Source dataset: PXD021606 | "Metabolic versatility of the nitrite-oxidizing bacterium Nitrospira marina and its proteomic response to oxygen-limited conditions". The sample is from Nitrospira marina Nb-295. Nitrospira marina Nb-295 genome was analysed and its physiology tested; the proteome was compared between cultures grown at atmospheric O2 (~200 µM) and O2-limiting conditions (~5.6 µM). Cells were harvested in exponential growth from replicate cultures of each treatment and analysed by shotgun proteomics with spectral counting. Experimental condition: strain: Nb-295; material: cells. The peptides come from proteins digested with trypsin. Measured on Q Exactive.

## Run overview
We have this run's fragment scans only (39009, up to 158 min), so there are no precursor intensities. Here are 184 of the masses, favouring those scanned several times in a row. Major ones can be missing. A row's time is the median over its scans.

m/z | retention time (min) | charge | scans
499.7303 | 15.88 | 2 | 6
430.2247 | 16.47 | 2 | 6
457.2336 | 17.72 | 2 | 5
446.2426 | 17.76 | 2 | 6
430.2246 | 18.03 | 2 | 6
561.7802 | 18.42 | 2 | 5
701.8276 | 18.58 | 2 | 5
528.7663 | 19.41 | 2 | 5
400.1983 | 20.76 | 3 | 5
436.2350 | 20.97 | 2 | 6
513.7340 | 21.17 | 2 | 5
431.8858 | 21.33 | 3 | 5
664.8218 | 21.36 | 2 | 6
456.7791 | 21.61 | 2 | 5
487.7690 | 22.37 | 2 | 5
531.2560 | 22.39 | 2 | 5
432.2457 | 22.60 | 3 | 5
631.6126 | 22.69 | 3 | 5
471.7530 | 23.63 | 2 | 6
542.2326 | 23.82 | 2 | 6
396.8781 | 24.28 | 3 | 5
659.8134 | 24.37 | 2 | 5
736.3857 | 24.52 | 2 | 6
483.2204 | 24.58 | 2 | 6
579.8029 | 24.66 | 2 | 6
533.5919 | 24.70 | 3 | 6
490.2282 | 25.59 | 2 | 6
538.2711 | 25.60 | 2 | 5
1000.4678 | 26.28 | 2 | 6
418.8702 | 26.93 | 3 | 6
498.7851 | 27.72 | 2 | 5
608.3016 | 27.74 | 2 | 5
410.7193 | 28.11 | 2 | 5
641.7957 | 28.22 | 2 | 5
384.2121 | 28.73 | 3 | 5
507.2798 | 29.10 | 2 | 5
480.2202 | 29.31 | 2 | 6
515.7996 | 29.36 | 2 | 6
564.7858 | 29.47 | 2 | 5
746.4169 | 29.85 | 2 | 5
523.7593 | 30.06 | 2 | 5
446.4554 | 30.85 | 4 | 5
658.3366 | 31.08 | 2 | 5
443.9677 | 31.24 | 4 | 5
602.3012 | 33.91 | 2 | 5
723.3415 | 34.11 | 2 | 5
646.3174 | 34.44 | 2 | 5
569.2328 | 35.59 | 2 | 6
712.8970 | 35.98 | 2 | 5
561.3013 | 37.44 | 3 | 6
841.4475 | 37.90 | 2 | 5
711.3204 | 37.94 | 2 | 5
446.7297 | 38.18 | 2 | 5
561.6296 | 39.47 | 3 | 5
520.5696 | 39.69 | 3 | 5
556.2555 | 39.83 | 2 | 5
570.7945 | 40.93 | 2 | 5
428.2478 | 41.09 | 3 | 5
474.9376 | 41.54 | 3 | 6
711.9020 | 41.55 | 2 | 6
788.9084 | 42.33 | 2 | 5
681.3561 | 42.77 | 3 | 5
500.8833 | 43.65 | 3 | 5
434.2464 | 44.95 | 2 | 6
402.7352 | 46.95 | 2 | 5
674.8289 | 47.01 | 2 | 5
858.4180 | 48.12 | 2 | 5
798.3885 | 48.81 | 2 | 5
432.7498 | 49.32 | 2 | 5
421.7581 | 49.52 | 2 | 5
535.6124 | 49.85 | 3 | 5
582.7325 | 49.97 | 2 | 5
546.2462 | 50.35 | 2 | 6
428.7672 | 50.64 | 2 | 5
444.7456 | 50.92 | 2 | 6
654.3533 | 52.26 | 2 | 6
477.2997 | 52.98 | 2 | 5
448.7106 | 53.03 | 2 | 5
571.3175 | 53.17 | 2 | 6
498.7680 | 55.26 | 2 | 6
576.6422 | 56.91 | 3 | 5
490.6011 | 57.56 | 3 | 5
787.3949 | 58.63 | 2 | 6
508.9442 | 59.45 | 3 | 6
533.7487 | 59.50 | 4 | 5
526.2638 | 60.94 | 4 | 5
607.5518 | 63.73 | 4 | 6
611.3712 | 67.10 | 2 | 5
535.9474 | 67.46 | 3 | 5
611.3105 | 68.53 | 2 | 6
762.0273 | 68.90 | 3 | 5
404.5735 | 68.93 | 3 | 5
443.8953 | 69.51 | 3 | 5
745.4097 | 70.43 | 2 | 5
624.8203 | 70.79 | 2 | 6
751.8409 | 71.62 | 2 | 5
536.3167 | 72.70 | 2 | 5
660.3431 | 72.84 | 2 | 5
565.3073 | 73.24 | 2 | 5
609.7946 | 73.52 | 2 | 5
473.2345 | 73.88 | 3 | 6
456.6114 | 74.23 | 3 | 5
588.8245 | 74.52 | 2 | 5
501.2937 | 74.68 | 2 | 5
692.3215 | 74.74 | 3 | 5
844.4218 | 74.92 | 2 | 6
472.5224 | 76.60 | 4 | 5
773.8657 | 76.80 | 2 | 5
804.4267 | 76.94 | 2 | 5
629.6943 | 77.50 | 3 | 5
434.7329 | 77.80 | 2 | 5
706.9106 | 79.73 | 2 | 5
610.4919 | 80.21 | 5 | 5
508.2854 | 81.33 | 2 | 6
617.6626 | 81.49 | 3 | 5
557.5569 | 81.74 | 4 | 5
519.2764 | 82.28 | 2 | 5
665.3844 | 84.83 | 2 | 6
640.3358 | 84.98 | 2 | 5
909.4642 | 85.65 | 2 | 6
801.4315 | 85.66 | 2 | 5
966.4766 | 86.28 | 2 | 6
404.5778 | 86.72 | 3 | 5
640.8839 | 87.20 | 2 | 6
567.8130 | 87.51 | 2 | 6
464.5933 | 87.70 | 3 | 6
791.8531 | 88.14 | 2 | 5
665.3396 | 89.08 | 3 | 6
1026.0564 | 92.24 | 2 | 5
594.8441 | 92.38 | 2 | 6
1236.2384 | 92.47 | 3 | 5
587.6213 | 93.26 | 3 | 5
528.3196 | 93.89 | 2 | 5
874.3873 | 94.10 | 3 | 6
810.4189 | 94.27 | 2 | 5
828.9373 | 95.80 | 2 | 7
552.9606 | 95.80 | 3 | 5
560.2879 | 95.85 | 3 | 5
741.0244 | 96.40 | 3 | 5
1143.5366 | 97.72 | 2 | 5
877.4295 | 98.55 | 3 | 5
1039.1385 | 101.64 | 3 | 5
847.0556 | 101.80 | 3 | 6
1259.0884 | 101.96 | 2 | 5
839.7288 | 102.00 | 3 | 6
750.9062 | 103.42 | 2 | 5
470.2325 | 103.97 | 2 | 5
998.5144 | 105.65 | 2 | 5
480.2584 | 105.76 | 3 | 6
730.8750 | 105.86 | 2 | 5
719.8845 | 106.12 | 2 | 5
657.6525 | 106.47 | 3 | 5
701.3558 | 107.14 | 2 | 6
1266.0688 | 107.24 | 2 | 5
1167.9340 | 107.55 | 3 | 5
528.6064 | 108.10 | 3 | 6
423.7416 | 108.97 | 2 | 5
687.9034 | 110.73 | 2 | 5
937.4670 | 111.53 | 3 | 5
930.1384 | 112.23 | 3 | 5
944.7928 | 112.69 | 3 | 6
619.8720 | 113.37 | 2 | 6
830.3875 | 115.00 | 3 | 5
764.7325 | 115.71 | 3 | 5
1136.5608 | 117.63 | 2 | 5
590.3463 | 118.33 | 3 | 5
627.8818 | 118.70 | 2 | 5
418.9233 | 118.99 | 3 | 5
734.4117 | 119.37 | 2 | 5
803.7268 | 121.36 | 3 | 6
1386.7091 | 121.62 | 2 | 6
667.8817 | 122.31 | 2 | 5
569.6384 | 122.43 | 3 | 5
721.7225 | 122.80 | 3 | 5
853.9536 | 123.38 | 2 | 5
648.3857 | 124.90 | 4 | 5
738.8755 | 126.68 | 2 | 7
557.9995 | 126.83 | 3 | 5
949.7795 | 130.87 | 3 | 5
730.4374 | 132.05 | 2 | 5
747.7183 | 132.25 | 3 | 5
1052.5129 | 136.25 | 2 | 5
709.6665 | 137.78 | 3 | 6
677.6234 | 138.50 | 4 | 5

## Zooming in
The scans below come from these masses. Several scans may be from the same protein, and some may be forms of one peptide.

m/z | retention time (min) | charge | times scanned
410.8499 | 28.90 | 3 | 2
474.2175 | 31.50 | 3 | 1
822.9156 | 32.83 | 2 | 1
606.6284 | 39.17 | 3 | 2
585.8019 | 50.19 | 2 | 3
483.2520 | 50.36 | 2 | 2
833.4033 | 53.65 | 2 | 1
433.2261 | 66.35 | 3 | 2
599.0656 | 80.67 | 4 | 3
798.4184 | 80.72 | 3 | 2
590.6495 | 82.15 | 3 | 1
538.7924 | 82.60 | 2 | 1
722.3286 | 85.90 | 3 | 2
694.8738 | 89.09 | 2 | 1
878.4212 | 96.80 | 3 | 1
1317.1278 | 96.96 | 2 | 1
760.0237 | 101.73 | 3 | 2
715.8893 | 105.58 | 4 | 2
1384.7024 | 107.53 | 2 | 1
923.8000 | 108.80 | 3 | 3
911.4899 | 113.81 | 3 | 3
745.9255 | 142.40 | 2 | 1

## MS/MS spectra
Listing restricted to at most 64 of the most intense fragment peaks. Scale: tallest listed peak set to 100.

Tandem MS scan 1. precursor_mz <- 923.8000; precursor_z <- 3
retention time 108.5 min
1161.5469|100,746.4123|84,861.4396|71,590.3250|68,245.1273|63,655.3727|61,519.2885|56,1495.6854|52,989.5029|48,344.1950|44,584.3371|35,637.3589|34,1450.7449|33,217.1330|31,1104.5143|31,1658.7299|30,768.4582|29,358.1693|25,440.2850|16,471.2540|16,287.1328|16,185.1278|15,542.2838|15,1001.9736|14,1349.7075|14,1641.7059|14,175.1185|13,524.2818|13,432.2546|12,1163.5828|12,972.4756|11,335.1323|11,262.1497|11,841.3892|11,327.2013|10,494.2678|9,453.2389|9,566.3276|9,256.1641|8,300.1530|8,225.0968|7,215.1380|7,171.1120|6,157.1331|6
Explained peaks: [(157.1331, "a2"), (171.1120, "int VA"), (175.1185, "y1"), (185.1278, "b2"), (217.1330, "int PF-CO"), (245.1273, "int PF"), (256.1641, "int AAI"), (262.1497, "y2"), (287.1328, "int SQA"), (335.1323, "int YGN"), (344.1950, "int PFV"), (358.1693, "int SQAA"), (432.2546, "y4"), (519.2885, "y5"), (566.3276, "b6-H2O"), (584.3371, "b6"), (590.3250, "y6"), (637.3589, "b7-H2O"), (655.3727, "b7"), (746.4123, "y8"), (768.4582, "b8"), (861.4396, "y9"), (972.4756, "y10-NH3"), (989.5029, "y10"), (1104.5143, "y11"), (1161.5469, "y12"), (1495.6854, "y15"), (1641.7059, "y16-NH3"), (1658.7299, "y16")]
ID: LAISQAAIPFVYGNYGDQN(deam)GVASGLSR - confident
Source protein: 2-oxoacid:ferredoxin oxidoreductase, beta subunit (forB, A0A0K2G8D4, Nitrospira moscoviensis)

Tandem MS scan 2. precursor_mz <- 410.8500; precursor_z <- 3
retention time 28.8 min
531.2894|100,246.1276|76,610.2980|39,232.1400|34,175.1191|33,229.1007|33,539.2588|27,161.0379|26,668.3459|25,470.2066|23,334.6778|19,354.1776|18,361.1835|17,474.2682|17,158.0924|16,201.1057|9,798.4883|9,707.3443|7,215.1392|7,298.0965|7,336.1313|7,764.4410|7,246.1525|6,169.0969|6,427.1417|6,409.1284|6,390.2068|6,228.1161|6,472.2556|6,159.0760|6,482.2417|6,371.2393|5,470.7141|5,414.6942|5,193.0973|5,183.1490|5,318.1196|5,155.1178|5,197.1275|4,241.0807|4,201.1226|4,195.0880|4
Explained peaks: [(158.0924, "y1-NH3"), (175.1191, "y1"), (195.0880, "int HG"), (232.1400, "y2"), (246.1276, "a2"), (298.0965, "int C(cam)H"), (334.6778, "y6++"), (409.1284, "int EC(cam)H-H2O"), (414.6942, "y7++"), (427.1417, "int EC(cam)H"), (470.2066, "y8-H2O++"), (474.2682, "y4"), (531.2894, "y5"), (668.3459, "y6")]
ID: C(cam)IEC(cam)HGVE(me)GR - possible
Source protein: Putative Nitrite oxidoreductase, cytochrome c containing membrane subunit (NITMOv2_3640, A0A0K2GHE3, Nitrospira moscoviensis), if the peptide is right

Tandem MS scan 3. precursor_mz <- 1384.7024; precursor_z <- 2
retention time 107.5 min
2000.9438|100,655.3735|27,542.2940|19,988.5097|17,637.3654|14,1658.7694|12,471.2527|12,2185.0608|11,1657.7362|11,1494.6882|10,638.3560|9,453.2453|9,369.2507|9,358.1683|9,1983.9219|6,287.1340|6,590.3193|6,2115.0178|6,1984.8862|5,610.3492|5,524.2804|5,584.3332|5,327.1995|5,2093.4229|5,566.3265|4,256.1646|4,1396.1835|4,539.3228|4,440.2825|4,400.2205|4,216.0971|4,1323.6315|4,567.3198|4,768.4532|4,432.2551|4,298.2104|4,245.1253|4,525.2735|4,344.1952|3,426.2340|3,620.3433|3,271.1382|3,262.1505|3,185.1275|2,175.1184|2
Compared with scan 1, the neutral mass is about 0.99 Da lighter. Recurring here: scan 1's b2, b6, b7, b8, y1, y2, y4 and y6. Moved by the same mass: that scan's y10 to 988.5097, y15 to 1494.6882, y16 to 1657.7362.
Explained peaks: [(175.1184, "y1"), (185.1275, "b2"), (216.0971, "int SQ"), (245.1253, "y2-NH3"), (256.1646, "int AAI"), (262.1505, "y2"), (271.1382, "int QAA"), (287.1340, "int SQA"), (298.2104, "b3"), (344.1952, "int PFV"), (358.1683, "int SQAA"), (432.2551, "y4"), (566.3265, "b6-H2O"), (567.3198, "b6-NH3"), (584.3332, "b6"), (590.3193, "y6"), (637.3654, "b7-H2O"), (638.3560, "b7-NH3"), (655.3735, "b7"), (768.4532, "b8"), (988.5097, "y10"), (1323.6315, "y13"), (1494.6882, "y15"), (1657.7362, "y16"), (1983.9219, "y19-NH3"), (2000.9438, "y19"), (2185.0608, "y21")]
ID: LAISQAAIPFVYGNYGDQNGVASGLSR - confident
Source protein: 2-oxoacid:ferredoxin oxidoreductase, beta subunit (forB, A0A0K2G8D4, Nitrospira moscoviensis)

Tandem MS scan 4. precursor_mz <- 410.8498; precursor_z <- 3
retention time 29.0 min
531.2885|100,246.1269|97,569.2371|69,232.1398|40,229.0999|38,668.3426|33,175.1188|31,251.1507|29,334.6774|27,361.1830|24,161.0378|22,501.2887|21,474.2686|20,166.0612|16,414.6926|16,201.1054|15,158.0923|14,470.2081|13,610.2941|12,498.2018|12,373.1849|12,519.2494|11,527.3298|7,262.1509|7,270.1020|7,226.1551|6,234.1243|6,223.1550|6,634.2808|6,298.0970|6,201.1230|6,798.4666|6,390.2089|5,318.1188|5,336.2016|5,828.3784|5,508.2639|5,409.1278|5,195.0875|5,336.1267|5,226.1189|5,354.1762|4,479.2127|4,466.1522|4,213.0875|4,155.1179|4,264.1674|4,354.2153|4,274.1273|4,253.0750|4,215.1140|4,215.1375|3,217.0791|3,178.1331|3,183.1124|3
Explained peaks: [(158.0923, "y1-NH3"), (175.1188, "y1"), (195.0875, "int HG"), (215.1140, "y2-NH3"), (232.1398, "y2"), (246.1269, "a2"), (270.1020, "int C(cam)H-CO"), (298.0970, "int C(cam)H"), (334.6774, "y6++"), (414.6926, "y7++"), (470.2081, "y8-H2O++"), (474.2686, "y4"), (479.2127, "y8++"), (531.2885, "y5"), (668.3426, "y6"), (828.3784, "y7")]
ID: C(cam)IEC(cam)HGVE(me)GR - unlikely
Source protein: Putative Nitrite oxidoreductase, cytochrome c containing membrane subunit (NITMOv2_3640, A0A0K2GHE3, Nitrospira moscoviensis), if the peptide is right

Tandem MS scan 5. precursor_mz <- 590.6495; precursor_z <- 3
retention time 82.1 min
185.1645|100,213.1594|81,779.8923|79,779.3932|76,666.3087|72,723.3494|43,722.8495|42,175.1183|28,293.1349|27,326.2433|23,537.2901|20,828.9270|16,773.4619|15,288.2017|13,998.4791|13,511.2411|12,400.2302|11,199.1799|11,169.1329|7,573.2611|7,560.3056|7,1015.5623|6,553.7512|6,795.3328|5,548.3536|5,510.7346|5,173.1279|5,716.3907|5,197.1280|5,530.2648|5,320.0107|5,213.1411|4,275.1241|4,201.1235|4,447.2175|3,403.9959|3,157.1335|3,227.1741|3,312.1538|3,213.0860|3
Explained peaks: [(169.1329, "int PV-CO"), (175.1183, "y1"), (185.1645, "a2"), (197.1280, "int PV"), (199.1799, "int IL-CO"), (213.1594, "b2"), (227.1741, "int IL"), (326.2433, "b3"), (400.2302, "y4"), (447.2175, "int LPVD(na)"), (537.2901, "y5"), (666.3087, "y12++"), (722.8495, "y13++"), (723.3494, "y13++ iso1"), (779.3932, "y14++"), (779.8923, "y14++ iso1"), (828.9270, "y15++"), (998.4791, "y9")]
ID: LVILPVDQGFEHGPAR, carrying a sodium ion in place of a proton (+21.982 Da) at an undetermined site - probable
Source protein: fructose-bisphosphate aldolase (fbaB, A0A0K2GFX6, Nitrospira moscoviensis)

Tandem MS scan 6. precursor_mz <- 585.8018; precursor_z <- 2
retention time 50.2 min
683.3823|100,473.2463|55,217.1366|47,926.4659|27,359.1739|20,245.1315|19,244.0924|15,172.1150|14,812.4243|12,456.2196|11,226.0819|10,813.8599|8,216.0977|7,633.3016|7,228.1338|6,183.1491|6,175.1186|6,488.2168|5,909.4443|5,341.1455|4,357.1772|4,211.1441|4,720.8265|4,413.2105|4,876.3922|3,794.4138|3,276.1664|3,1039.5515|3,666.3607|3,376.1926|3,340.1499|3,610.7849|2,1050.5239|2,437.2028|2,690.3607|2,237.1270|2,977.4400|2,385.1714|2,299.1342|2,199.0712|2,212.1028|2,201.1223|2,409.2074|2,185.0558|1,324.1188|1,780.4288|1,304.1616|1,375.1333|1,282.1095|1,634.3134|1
Explained peaks: none made
ID: unassigned

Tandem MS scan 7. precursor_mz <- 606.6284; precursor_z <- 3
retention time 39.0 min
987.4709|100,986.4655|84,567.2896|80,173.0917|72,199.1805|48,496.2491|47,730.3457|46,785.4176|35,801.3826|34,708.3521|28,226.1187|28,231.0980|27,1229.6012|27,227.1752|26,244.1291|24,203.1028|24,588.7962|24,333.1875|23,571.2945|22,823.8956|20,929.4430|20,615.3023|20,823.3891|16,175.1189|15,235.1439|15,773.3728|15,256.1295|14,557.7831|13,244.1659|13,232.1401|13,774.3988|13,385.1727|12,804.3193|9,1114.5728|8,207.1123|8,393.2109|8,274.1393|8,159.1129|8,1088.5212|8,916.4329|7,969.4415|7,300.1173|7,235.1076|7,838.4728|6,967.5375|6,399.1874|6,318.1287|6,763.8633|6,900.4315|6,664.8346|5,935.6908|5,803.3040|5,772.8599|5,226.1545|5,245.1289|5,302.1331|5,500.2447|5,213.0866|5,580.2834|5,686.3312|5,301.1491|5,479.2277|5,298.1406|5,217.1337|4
Explained peaks: none made
ID: none found

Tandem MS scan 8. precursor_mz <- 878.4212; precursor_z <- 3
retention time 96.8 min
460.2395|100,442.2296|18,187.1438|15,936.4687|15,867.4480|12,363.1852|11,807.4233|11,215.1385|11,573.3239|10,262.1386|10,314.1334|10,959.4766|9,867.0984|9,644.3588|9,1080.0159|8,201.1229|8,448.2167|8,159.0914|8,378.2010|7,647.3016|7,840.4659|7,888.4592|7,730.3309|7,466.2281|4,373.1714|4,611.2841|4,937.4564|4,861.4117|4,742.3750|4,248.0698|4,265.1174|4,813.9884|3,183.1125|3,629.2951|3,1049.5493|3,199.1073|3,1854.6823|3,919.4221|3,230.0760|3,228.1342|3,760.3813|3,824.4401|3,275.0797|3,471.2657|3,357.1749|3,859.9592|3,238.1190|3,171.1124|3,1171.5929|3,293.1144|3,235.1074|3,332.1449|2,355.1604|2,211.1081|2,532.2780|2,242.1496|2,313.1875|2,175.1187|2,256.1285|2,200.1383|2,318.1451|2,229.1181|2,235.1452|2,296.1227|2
Explained peaks: [(171.1124, "int IG"), (199.1073, "int PT"), (200.1383, "int NI-CO"), (201.1229, "a2"), (211.1081, "b2-H2O"), (228.1342, "int NI"), (229.1181, "b2"), (235.1074, "int AY"), (238.1190, "int GPT-H2O"), (242.1496, "int IQ"), (248.0698, "int SC(cam)"), (256.1285, "int GPT"), (262.1386, "y2"), (265.1174, "int TY"), (275.0797, "int C(cam)N"), (293.1144, "int EY"), (296.1227, "int PTD-H2O"), (313.1875, "int IQA"), (314.1334, "int PTD"), (357.1749, "int NIE"), (363.1852, "y3"), (378.2010, "int TYI"), (442.2296, "y4-H2O"), (460.2395, "y4"), (466.2281, "b5-H2O"), (573.3239, "y5"), (629.2951, "b6-H2O"), (644.3588, "y6"), (647.3016, "b6"), (742.3750, "b7-H2O"), (760.3813, "b7"), (807.4233, "y7"), (936.4687, "y8"), (959.4766, "b9"), (1049.5493, "y9")]
ID: DIGPTYIQAYTSC(cam)NIEYAIPTDK - confident
Source protein: a variant or close relative of 2-oxoacid:ferredoxin oxidoreductase, beta subunit (forB, A0A0K2G8D4, Nitrospira moscoviensis)

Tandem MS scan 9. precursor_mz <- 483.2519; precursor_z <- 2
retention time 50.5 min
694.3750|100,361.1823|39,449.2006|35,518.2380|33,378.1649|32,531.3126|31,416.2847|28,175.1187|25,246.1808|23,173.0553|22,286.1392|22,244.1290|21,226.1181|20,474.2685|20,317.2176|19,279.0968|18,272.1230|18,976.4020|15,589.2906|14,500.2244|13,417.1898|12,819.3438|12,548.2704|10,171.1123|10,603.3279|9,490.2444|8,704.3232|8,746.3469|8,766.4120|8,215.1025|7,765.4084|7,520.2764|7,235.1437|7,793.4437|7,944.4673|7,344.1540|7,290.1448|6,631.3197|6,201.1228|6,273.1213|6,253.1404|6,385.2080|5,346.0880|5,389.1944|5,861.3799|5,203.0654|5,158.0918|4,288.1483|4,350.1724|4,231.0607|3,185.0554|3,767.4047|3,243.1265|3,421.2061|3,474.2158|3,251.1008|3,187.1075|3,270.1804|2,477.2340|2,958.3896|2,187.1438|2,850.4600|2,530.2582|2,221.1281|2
Explained peaks: [(173.0553, "b2"), (244.1290, "a3"), (246.1808, "y2"), (270.1804, "int VAV"), (272.1230, "b3"), (286.1392, "int DVA"), (317.2176, "y3"), (378.1649, "int VYD"), (385.2080, "int DVAV"), (416.2847, "y4"), (449.2006, "int YDVA"), (477.2340, "int VYDV"), (531.3126, "y5"), (694.3750, "y6"), (793.4437, "y7"), (850.4600, "y8")]
ID: DGVYDVAVK - confident
Source protein: Radical SAM protein (NITMOv2_0728, A0A0K2G8I2, Nitrospira moscoviensis)

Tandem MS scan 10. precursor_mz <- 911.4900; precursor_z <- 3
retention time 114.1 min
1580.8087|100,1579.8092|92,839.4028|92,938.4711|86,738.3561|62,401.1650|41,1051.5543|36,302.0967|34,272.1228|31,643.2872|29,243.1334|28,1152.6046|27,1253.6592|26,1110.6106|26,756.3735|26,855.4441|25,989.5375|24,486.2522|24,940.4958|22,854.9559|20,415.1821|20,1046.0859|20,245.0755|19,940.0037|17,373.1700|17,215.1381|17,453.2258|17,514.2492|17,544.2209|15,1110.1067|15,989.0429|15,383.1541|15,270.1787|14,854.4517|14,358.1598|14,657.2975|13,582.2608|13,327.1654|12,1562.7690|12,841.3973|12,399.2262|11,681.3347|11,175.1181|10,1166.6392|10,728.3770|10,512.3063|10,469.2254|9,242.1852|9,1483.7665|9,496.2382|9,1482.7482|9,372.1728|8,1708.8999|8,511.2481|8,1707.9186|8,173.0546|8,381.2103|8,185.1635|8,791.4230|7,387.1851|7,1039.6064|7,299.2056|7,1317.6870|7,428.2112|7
Explained peaks: [(173.0546, "int GD"), (175.1181, "y1"), (215.1381, "int EI-CO"), (243.1334, "int EI"), (245.0755, "int DE"), (270.1787, "int IVG"), (272.1228, "b3"), (302.0967, "int GDE"), (327.1654, "int PTQ"), (358.1598, "int DEI"), (372.1728, "int EIE"), (373.1700, "a4"), (383.1541, "b4-H2O"), (387.1851, "int TGVE"), (401.1650, "b4"), (415.1821, "int GDEI"), (453.2258, "y3"), (486.2522, "a5"), (496.2382, "b5-H2O"), (514.2492, "b5"), (582.2608, "y4"), (643.2872, "b6"), (681.3347, "y5"), (728.3770, "a7"), (738.3561, "y6"), (756.3735, "b7"), (839.4028, "y7"), (855.4441, "b8"), (938.4711, "y8"), (1166.6392, "y21++")]
ID: VGDEIEIVGLRPTQSTVVTGVEMFR - probable
Source protein: Elongation factor Tu (tufB, A0A0K2G9S8, Nitrospira moscoviensis)

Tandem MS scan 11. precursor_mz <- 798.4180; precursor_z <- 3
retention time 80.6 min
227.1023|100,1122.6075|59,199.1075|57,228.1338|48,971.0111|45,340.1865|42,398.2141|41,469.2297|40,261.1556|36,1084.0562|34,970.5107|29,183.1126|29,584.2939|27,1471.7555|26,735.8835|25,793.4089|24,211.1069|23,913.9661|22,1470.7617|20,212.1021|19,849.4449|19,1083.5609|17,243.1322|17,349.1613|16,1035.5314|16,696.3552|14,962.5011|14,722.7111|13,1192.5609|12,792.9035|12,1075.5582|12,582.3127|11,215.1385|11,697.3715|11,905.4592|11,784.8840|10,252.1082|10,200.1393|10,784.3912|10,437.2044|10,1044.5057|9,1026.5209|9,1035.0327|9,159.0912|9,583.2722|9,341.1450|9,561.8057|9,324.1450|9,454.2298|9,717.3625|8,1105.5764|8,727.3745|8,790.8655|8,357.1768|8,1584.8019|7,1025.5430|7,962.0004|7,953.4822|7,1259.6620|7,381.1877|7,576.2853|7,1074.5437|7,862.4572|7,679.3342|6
Explained peaks: [(159.0912, "W immonium"), (199.1075, "int PE-CO"), (200.1393, "a2"), (211.1069, "b2-NH3"), (212.1021, "int NP"), (215.1385, "int LT"), (227.1023, "int PE"), (228.1338, "b2"), (243.1322, "int EI"), (252.1082, "int NH"), (261.1556, "y2"), (324.1450, "int WH"), (340.1865, "int PEI"), (341.1450, "int NPE"), (349.1613, "int PNH"), (357.1768, "int EIN"), (381.1877, "y3-NH3"), (398.2141, "y3"), (437.2044, "b4-NH3"), (454.2298, "b4"), (469.2297, "int PEIE"), (561.8057, "y9++"), (582.3127, "int PEIEI"), (584.2939, "y4"), (679.3342, "b6-NH3"), (696.3552, "b6"), (697.3715, "y5"), (722.7111, "y18+++"), (727.3745, "y12-NH3++"), (735.8835, "y12++"), (784.3912, "y13-NH3++"), (792.9035, "y13++"), (849.4449, "y14++"), (913.9661, "y15++"), (962.0004, "y16-NH3++"), (962.5011, "y16-NH3++ iso1"), (970.5107, "y16++"), (971.0111, "y16++ iso1"), (1025.5430, "y8"), (1026.5209, "y17-NH3++"), (1035.0327, "y17++"), (1035.5314, "y17++ iso1"), (1074.5437, "y18-H2O++"), (1083.5609, "y18++"), (1084.0562, "y18++ iso1"), (1105.5764, "y9-NH3"), (1122.6075, "y9"), (1259.6620, "y10"), (1470.7617, "y12"), (1471.7555, "y12 iso1"), (1584.8019, "y13")]
ID: INPEIEINPNHPNLTIWHNK - confident
Source protein: Carbon monoxide dehydrogenase (NSPZN2_10337, A0ABM8QEW1, Nitrospira defluvii)

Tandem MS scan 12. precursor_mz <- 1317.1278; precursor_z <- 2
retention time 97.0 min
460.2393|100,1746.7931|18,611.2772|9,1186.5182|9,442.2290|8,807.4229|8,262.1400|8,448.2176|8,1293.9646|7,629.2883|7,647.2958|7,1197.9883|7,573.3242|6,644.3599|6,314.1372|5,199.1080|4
The same neutral mass as scan 8, at another charge and at about the same time. Shared peaks include that scan's b6, y2, y4, y5, y6 and y7.
Explained peaks: [(199.1080, "int PT"), (262.1400, "y2"), (442.2290, "y4-H2O"), (460.2393, "y4"), (573.3242, "y5"), (629.2883, "b6-H2O"), (644.3599, "y6"), (647.2958, "b6"), (807.4229, "y7")]
ID: DIGPTYIQAYTSC(cam)NIEYAIPTDK - probable
Source protein: a variant or close relative of 2-oxoacid:ferredoxin oxidoreductase, beta subunit (forB, A0A0K2G8D4, Nitrospira moscoviensis)

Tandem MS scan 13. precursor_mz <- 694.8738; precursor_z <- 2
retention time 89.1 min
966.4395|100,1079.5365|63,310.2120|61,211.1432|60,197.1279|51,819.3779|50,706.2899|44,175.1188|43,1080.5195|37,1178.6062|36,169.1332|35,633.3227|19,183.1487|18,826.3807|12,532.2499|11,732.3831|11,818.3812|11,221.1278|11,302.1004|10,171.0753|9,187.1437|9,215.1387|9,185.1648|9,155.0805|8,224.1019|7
Explained peaks: [(169.1332, "int PV-CO"), (175.1188, "y1"), (183.1487, "a2"), (197.1279, "int PV"), (211.1432, "b2"), (310.2120, "b3"), (532.2499, "y4"), (706.2899, "y5"), (819.3779, "y6"), (966.4395, "y7"), (1079.5365, "y8"), (1178.6062, "y9")]
ID: LPVIFIC(pam)ENNR - probable
Source protein: Pyruvate dehydrogenase E1 component subunit alpha (pdhA, A0ABM8RN97, Nitrospira defluvii)

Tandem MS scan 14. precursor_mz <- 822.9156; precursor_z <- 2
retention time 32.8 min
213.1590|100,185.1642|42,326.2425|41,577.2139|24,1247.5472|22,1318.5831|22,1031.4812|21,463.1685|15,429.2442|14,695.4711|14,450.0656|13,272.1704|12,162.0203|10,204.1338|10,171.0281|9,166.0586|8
Explained peaks: none made
ID: unknown

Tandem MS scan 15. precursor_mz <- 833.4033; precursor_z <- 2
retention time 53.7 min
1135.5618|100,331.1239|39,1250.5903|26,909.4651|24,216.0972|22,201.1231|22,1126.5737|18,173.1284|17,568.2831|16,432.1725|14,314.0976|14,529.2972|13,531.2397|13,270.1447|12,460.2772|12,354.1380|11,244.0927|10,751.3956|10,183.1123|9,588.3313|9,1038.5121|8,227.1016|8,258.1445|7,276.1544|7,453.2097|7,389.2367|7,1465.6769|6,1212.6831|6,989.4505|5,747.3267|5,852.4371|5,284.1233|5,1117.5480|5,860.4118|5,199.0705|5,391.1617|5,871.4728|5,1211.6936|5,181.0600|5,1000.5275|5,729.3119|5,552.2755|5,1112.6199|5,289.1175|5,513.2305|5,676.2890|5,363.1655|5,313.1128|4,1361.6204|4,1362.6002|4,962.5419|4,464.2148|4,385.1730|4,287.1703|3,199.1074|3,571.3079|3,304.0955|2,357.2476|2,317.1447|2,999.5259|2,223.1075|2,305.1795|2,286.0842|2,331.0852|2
Explained peaks: [(173.1284, "a2"), (183.1123, "b2-H2O"), (199.1074, "int PE-CO"), (201.1231, "b2"), (216.0972, "int SQ"), (227.1016, "int PE"), (244.0927, "int QD"), (258.1445, "y2-H2O"), (270.1447, "b3-H2O"), (276.1544, "y2"), (284.1233, "int PEG"), (313.1128, "int SQD-H2O"), (317.1447, "int TSQ"), (331.1239, "int SQD"), (363.1655, "int YQA"), (385.1730, "int PEGT"), (389.2367, "y3"), (432.1725, "int TSQD"), (460.2772, "y4"), (464.2148, "int TYQA"), (513.2305, "b5-H2O"), (531.2397, "b5"), (568.2831, "y10++"), (571.3079, "y5-NH3"), (588.3313, "y5"), (676.2890, "int PEGTYQ"), (751.3956, "y6"), (852.4371, "y7"), (909.4651, "y8"), (1038.5121, "y9"), (1117.5480, "y10-H2O"), (1135.5618, "y10"), (1250.5903, "y11"), (1361.6204, "y12-NH3"), (1465.6769, "y13")]
ID: VTSQDPEGTYQALEK - confident
Source protein: a variant or close relative of Chaperone protein ClpB (clpB, A0A0K2GCG7, Nitrospira moscoviensis)

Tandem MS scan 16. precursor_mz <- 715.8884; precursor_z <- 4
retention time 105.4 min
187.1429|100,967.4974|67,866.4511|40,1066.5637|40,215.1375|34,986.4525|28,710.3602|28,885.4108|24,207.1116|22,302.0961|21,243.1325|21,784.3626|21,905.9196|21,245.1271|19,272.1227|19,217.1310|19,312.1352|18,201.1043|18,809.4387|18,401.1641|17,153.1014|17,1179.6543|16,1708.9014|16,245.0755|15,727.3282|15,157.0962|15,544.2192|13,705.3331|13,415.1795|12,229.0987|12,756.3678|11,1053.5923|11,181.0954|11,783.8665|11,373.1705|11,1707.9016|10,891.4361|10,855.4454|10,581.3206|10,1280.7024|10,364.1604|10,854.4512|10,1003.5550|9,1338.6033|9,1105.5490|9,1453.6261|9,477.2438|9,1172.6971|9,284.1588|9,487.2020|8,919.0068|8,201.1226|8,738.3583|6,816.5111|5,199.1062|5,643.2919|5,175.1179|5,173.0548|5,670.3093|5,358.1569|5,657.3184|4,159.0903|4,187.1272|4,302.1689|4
Relative to scan 10, this peptide measures about 128.08 Da heavier. The peaks in common include that scan's b3, b4, b6, b7 and b8. Moved by the same mass: that scan's y6 to 866.4511 (y7 here), y7 to 967.4974 (y8 here), y8 to 1066.5637 (y9 here).
Explained peaks: [(157.0962, "b2"), (217.1310, "y3-NH3++"), (272.1227, "b3"), (302.0961, "int GDE"), (358.1569, "int DEI"), (373.1705, "a4"), (401.1641, "b4"), (415.1795, "int GDEI"), (487.2020, "int DEIE"), (581.3206, "y4"), (643.2919, "b6"), (710.3602, "y5"), (738.3583, "b7-H2O"), (756.3678, "b7"), (809.4387, "y6"), (855.4454, "b8"), (866.4511, "y7"), (967.4974, "y8"), (1003.5550, "y18++"), (1066.5637, "y9")]
ID: VGDEIEIVGLRPTQSTVVTGVEMFRK - probable
Source protein: Elongation factor Tu (tufB, A0A0K2G9S8, Nitrospira moscoviensis)

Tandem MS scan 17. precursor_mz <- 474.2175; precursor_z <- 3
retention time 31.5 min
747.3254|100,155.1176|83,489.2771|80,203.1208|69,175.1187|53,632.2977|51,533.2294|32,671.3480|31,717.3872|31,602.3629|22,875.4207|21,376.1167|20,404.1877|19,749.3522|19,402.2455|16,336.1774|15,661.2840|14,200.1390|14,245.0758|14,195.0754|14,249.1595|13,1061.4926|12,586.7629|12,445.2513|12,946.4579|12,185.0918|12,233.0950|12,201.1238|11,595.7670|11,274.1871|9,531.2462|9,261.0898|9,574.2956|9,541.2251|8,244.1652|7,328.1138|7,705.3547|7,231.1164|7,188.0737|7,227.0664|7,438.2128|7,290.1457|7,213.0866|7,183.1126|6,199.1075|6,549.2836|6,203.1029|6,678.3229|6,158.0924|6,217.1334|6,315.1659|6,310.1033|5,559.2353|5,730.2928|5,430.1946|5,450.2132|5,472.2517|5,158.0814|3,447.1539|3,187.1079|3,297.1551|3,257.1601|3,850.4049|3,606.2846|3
Explained peaks: [(158.0924, "y1-NH3"), (175.1187, "y1"), (200.1390, "int AK"), (203.1208, "a2"), (227.0664, "int ED-H2O"), (231.1164, "b2"), (233.0950, "int ME-CO"), (245.0758, "int ED"), (261.0898, "int ME"), (290.1457, "y2"), (315.1659, "int DAK"), (376.1167, "int MED"), (404.1877, "y3"), (430.1946, "int DAKN(deam)"), (438.2128, "y7++"), (447.1539, "int MEDA"), (531.2462, "y9++"), (533.2294, "y4"), (586.7629, "y10-H2O++"), (595.7670, "y10++"), (632.2977, "y5"), (661.2840, "y11++"), (730.2928, "y6-NH3"), (747.3254, "y6"), (875.4207, "y7"), (946.4579, "y8"), (1061.4926, "y9")]
ID: VMEDAKN(deam)VENDR - confident
Source protein: 2-oxoacid:ferredoxin oxidoreductase, beta subunit (forB, A0A0K2G8D4, Nitrospira moscoviensis)

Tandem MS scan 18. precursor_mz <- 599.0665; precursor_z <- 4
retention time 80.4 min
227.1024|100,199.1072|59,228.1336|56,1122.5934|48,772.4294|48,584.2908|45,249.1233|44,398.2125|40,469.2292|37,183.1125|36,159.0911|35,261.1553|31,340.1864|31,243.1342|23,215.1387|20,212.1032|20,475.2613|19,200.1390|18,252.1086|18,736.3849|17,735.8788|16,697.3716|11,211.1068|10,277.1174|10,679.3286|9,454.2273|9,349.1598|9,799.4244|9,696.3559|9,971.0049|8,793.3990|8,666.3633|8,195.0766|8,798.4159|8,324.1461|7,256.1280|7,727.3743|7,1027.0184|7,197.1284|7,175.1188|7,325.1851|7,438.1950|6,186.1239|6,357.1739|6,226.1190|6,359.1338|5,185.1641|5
The same neutral mass as scan 11, at another charge and at about the same time. Recurring here: scan 11's b4, b6, y2, y3, y4, y5, y9 and y12++.
Explained peaks: [(159.0911, "W immonium"), (200.1390, "a2"), (211.1068, "b2-NH3"), (228.1336, "b2"), (261.1553, "y2"), (325.1851, "b3"), (340.1864, "int PEI"), (349.1598, "int PNH"), (357.1739, "int EIN"), (398.2125, "y3"), (454.2273, "b4"), (469.2292, "int PEIE"), (584.2908, "y4"), (679.3286, "b6-NH3"), (696.3559, "b6"), (697.3716, "y5"), (727.3743, "y12-NH3++"), (735.8788, "y12++"), (736.3849, "y12++ iso1"), (798.4159, "y6"), (1122.5934, "y9")]
ID: INPEIEINPNHPNLTIWHNK - confident
Source protein: Carbon monoxide dehydrogenase (NSPZN2_10337, A0ABM8QEW1, Nitrospira defluvii)

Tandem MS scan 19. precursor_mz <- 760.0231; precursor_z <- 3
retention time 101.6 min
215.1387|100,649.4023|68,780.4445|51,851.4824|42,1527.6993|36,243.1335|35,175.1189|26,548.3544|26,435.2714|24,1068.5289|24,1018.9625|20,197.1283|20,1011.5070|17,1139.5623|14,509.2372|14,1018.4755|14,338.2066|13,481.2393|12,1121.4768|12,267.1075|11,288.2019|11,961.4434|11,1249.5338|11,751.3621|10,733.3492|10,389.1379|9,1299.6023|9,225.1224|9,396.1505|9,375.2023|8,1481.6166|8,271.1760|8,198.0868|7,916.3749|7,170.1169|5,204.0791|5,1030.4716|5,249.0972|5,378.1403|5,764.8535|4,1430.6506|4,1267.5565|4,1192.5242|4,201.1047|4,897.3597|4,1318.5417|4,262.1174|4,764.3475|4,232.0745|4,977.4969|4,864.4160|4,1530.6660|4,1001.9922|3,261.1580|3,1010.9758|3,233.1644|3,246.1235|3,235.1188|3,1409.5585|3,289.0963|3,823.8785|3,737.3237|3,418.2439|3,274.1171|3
Explained peaks: [(175.1189, "y1"), (204.0791, "int C(cam)A-CO"), (215.1387, "a2"), (225.1224, "b2-H2O"), (232.0745, "int C(cam)A"), (233.1644, "int LF-CO"), (235.1188, "int HP"), (243.1335, "b2"), (249.0972, "int EH-H2O"), (261.1580, "int LF"), (267.1075, "int EH"), (271.1760, "y2-NH3"), (288.2019, "y2"), (289.0963, "int C(cam)AG"), (338.2066, "b3-H2O"), (378.1403, "int EEH-H2O"), (396.1505, "int EEH"), (418.2439, "y3-NH3"), (435.2714, "y3"), (509.2372, "int LEEH"), (548.3544, "y4"), (649.4023, "y5"), (733.3492, "b6-H2O"), (751.3621, "b6"), (764.3475, "y13++"), (764.8535, "y13++ iso1"), (780.4445, "y6"), (823.8785, "y14-H2O++"), (851.4824, "y7"), (961.4434, "b8-H2O"), (1011.5070, "y8"), (1018.4755, "y17++"), (1068.5289, "y9"), (1121.4768, "b9-H2O"), (1139.5623, "y10"), (1192.5242, "b10-H2O"), (1249.5338, "b11-H2O"), (1267.5565, "b11"), (1299.6023, "y11"), (1409.5585, "b12-H2O"), (1430.6506, "y12"), (1527.6993, "y13")]
ID: EILEEHPMC(cam)AGC(cam)AMTLFIR - confident
Source protein: a variant or close relative of 2-oxoacid:ferredoxin oxidoreductase, beta subunit (forB, A0A0K2G8D4, Nitrospira moscoviensis)

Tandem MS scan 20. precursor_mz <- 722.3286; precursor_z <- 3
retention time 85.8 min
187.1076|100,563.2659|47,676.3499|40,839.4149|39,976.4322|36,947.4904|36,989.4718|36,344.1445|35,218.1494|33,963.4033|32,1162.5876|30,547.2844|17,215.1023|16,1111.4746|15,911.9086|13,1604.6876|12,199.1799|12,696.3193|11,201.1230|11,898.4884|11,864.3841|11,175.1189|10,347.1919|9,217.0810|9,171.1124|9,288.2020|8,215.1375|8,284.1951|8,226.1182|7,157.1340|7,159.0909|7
Explained peaks: [(187.1076, "a2"), (201.1230, "y2-NH3"), (215.1023, "b2"), (217.0810, "int SE"), (218.1494, "y2"), (344.1445, "b3"), (347.1919, "y3"), (563.2659, "y5"), (676.3499, "y6"), (839.4149, "y7")]
ID: N(deam)VENDRYAFSEYISEEAK - possible; alternatively NVEN(deam)DRYAFSEYISEEAK - unlikely
Source protein: 2-oxoacid:ferredoxin oxidoreductase, beta subunit (forB, A0A0K2G8D4, Nitrospira moscoviensis)

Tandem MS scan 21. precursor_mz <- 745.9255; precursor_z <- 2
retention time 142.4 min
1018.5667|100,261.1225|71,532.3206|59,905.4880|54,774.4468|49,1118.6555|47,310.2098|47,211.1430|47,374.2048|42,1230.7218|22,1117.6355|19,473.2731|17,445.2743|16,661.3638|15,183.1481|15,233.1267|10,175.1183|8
Explained peaks: [(175.1183, "y1"), (183.1481, "int PL-CO"), (211.1430, "int PL"), (233.1267, "a2"), (261.1225, "b2"), (310.2098, "int PLV"), (374.2048, "b3"), (473.2731, "b4"), (532.3206, "y4"), (661.3638, "y5"), (774.4468, "y6"), (905.4880, "y7"), (1018.5667, "y8"), (1117.6355, "y9"), (1230.7218, "y10")]
ID: YPLVLMLEPLFR - confident
Source protein: Radical SAM protein (NITMOv2_0728, A0A0K2G8I2, Nitrospira moscoviensis)

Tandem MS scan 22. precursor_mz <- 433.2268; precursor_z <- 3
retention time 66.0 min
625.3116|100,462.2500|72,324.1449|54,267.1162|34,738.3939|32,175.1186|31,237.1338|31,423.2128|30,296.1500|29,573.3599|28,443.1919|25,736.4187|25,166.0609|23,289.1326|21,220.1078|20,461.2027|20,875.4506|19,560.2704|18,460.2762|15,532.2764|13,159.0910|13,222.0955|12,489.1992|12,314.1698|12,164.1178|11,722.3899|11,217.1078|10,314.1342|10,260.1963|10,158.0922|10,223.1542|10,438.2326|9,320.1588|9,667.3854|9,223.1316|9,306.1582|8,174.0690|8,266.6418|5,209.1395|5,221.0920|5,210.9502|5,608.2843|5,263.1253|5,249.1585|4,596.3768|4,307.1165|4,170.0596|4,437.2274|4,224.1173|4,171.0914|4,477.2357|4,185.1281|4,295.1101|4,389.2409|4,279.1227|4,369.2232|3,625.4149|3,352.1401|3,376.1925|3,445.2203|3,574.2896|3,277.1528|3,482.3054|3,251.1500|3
Explained peaks: [(158.0922, "y1-NH3"), (159.0910, "W immonium"), (175.1186, "y1"), (209.1395, "a2"), (221.0920, "int YG"), (223.1542, "int HI-CO"), (237.1338, "b2"), (249.1585, "int IY-CO"), (251.1500, "int HI"), (277.1528, "int IY"), (289.1326, "y2-NH3"), (296.1500, "int HW-CO"), (306.1582, "y2"), (320.1588, "int YGV"), (324.1449, "int HW"), (423.2128, "b3"), (437.2274, "int WHI"), (438.2326, "y7++"), (445.2203, "y4-NH3"), (461.2027, "int HWH"), (462.2500, "y4"), (532.2764, "a4"), (560.2704, "b4"), (574.2896, "int HWHI"), (608.2843, "y5-NH3"), (625.3116, "y5"), (738.3939, "y6"), (875.4506, "y7")]
ID: VHWHIYGVMR - confident
Source protein: Uncharacterized protein (NIDE0901, D8PBQ6, Nitrospira defluvii)

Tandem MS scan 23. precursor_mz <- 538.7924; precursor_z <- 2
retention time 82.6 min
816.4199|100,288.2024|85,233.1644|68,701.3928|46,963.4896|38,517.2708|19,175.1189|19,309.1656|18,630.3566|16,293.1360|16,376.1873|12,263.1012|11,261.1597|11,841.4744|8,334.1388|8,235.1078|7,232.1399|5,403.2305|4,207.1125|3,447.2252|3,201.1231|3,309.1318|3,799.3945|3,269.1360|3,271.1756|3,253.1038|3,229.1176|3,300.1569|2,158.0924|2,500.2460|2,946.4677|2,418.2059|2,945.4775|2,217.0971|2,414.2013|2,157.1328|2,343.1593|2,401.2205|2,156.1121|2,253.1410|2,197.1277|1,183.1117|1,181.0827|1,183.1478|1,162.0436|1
Explained peaks: [(158.0924, "y1-NH3"), (175.1189, "y1"), (201.1231, "int D(me)V-CO"), (229.1176, "int D(me)V"), (233.1644, "a2"), (235.1078, "int FD-CO"), (261.1597, "b2"), (263.1012, "int FD"), (300.1569, "int DAL"), (334.1388, "int FDA"), (343.1593, "int ND(me)V"), (376.1873, "b3"), (403.2305, "y3"), (414.2013, "int DALN"), (447.2252, "b4"), (500.2460, "y4-NH3"), (517.2708, "y4"), (630.3566, "y5"), (701.3928, "y6"), (799.3945, "y7-NH3"), (816.4199, "y7"), (945.4775, "y8-H2O"), (946.4677, "y8-NH3"), (963.4896, "y8")]
ID: IFDALND(me)VR - unlikely; alternatively IFDALNDVR(me) - unlikely
Source protein: Pyruvate carboxylase subunit B (pycB, A0A0K2G978, Nitrospira moscoviensis), if the peptide is right

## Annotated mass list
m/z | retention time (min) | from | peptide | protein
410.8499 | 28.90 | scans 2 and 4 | C(cam)IEC(cam)HGVE(me)GR (only a guess) | Putative Nitrite oxidoreductase, cytochrome c containing membrane subunit (A0A0K2GHE3), if the peptide is right
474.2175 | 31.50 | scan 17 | VMEDAKN(deam)VENDR | forB
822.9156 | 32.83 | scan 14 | unknown | -
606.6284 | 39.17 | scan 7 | unknown | -
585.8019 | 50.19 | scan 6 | unknown | -
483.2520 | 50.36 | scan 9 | DGVYDVAVK | Radical SAM protein (A0A0K2G8I2)
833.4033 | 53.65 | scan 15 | VTSQDPEGTYQALEK | a variant or close relative of clpB
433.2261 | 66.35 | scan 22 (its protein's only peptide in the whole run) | VHWHIYGVMR | Uncharacterized protein (D8PBQ6) (rests on one peptide)
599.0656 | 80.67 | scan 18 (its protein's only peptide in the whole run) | INPEIEINPNHPNLTIWHNK | Carbon monoxide dehydrogenase (A0ABM8QEW1) (rests on one peptide)
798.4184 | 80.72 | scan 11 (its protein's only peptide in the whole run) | INPEIEINPNHPNLTIWHNK | Carbon monoxide dehydrogenase (A0ABM8QEW1) (rests on one peptide)
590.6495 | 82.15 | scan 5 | LVILPVDQGFEHGPAR with a sodium ion in place of a proton (+21.982 Da) (unlocalised) | fbaB
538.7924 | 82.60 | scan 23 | IFDALND(me)VR (only a guess) | pycB, if the peptide is right
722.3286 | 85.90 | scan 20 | N(deam)VENDRYAFSEYISEEAK (site uncertain) | forB
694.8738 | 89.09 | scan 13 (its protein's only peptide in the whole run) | LPVIFIC(pam)ENNR | pdhA (rests on one peptide)
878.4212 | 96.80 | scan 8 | DIGPTYIQAYTSC(cam)NIEYAIPTDK | a variant or close relative of forB
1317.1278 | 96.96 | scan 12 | DIGPTYIQAYTSC(cam)NIEYAIPTDK | a variant or close relative of forB
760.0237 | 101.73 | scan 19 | EILEEHPMC(cam)AGC(cam)AMTLFIR | a variant or close relative of forB
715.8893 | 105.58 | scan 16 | VGDEIEIVGLRPTQSTVVTGVEMFRK | tufB
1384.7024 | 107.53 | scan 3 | LAISQAAIPFVYGNYGDQNGVASGLSR | forB
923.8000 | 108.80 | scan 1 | LAISQAAIPFVYGNYGDQN(deam)GVASGLSR | forB
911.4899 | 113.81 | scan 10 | VGDEIEIVGLRPTQSTVVTGVEMFR | tufB
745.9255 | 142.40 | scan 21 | YPLVLMLEPLFR | Radical SAM protein (A0A0K2G8I2)

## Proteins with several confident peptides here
- Scans 1, 3, 8, 12, 17, 19 and 20: 5 peptides of 2-oxoacid:ferredoxin oxidoreductase, beta subunit (forB, A0A0K2G8D4, Nitrospira moscoviensis) or of its close relatives.
- Scans 9 and 21: 2 peptides of Radical SAM protein (NITMOv2_0728, A0A0K2G8I2, Nitrospira moscoviensis). These scans cover residues 26-37 and 145-153 of its 338 residues.
- Scans 10 and 16: 2 peptides of Elongation factor Tu (tufB, A0A0K2G9S8, Nitrospira moscoviensis). These scans cover residues 246-271 of its 401 residues.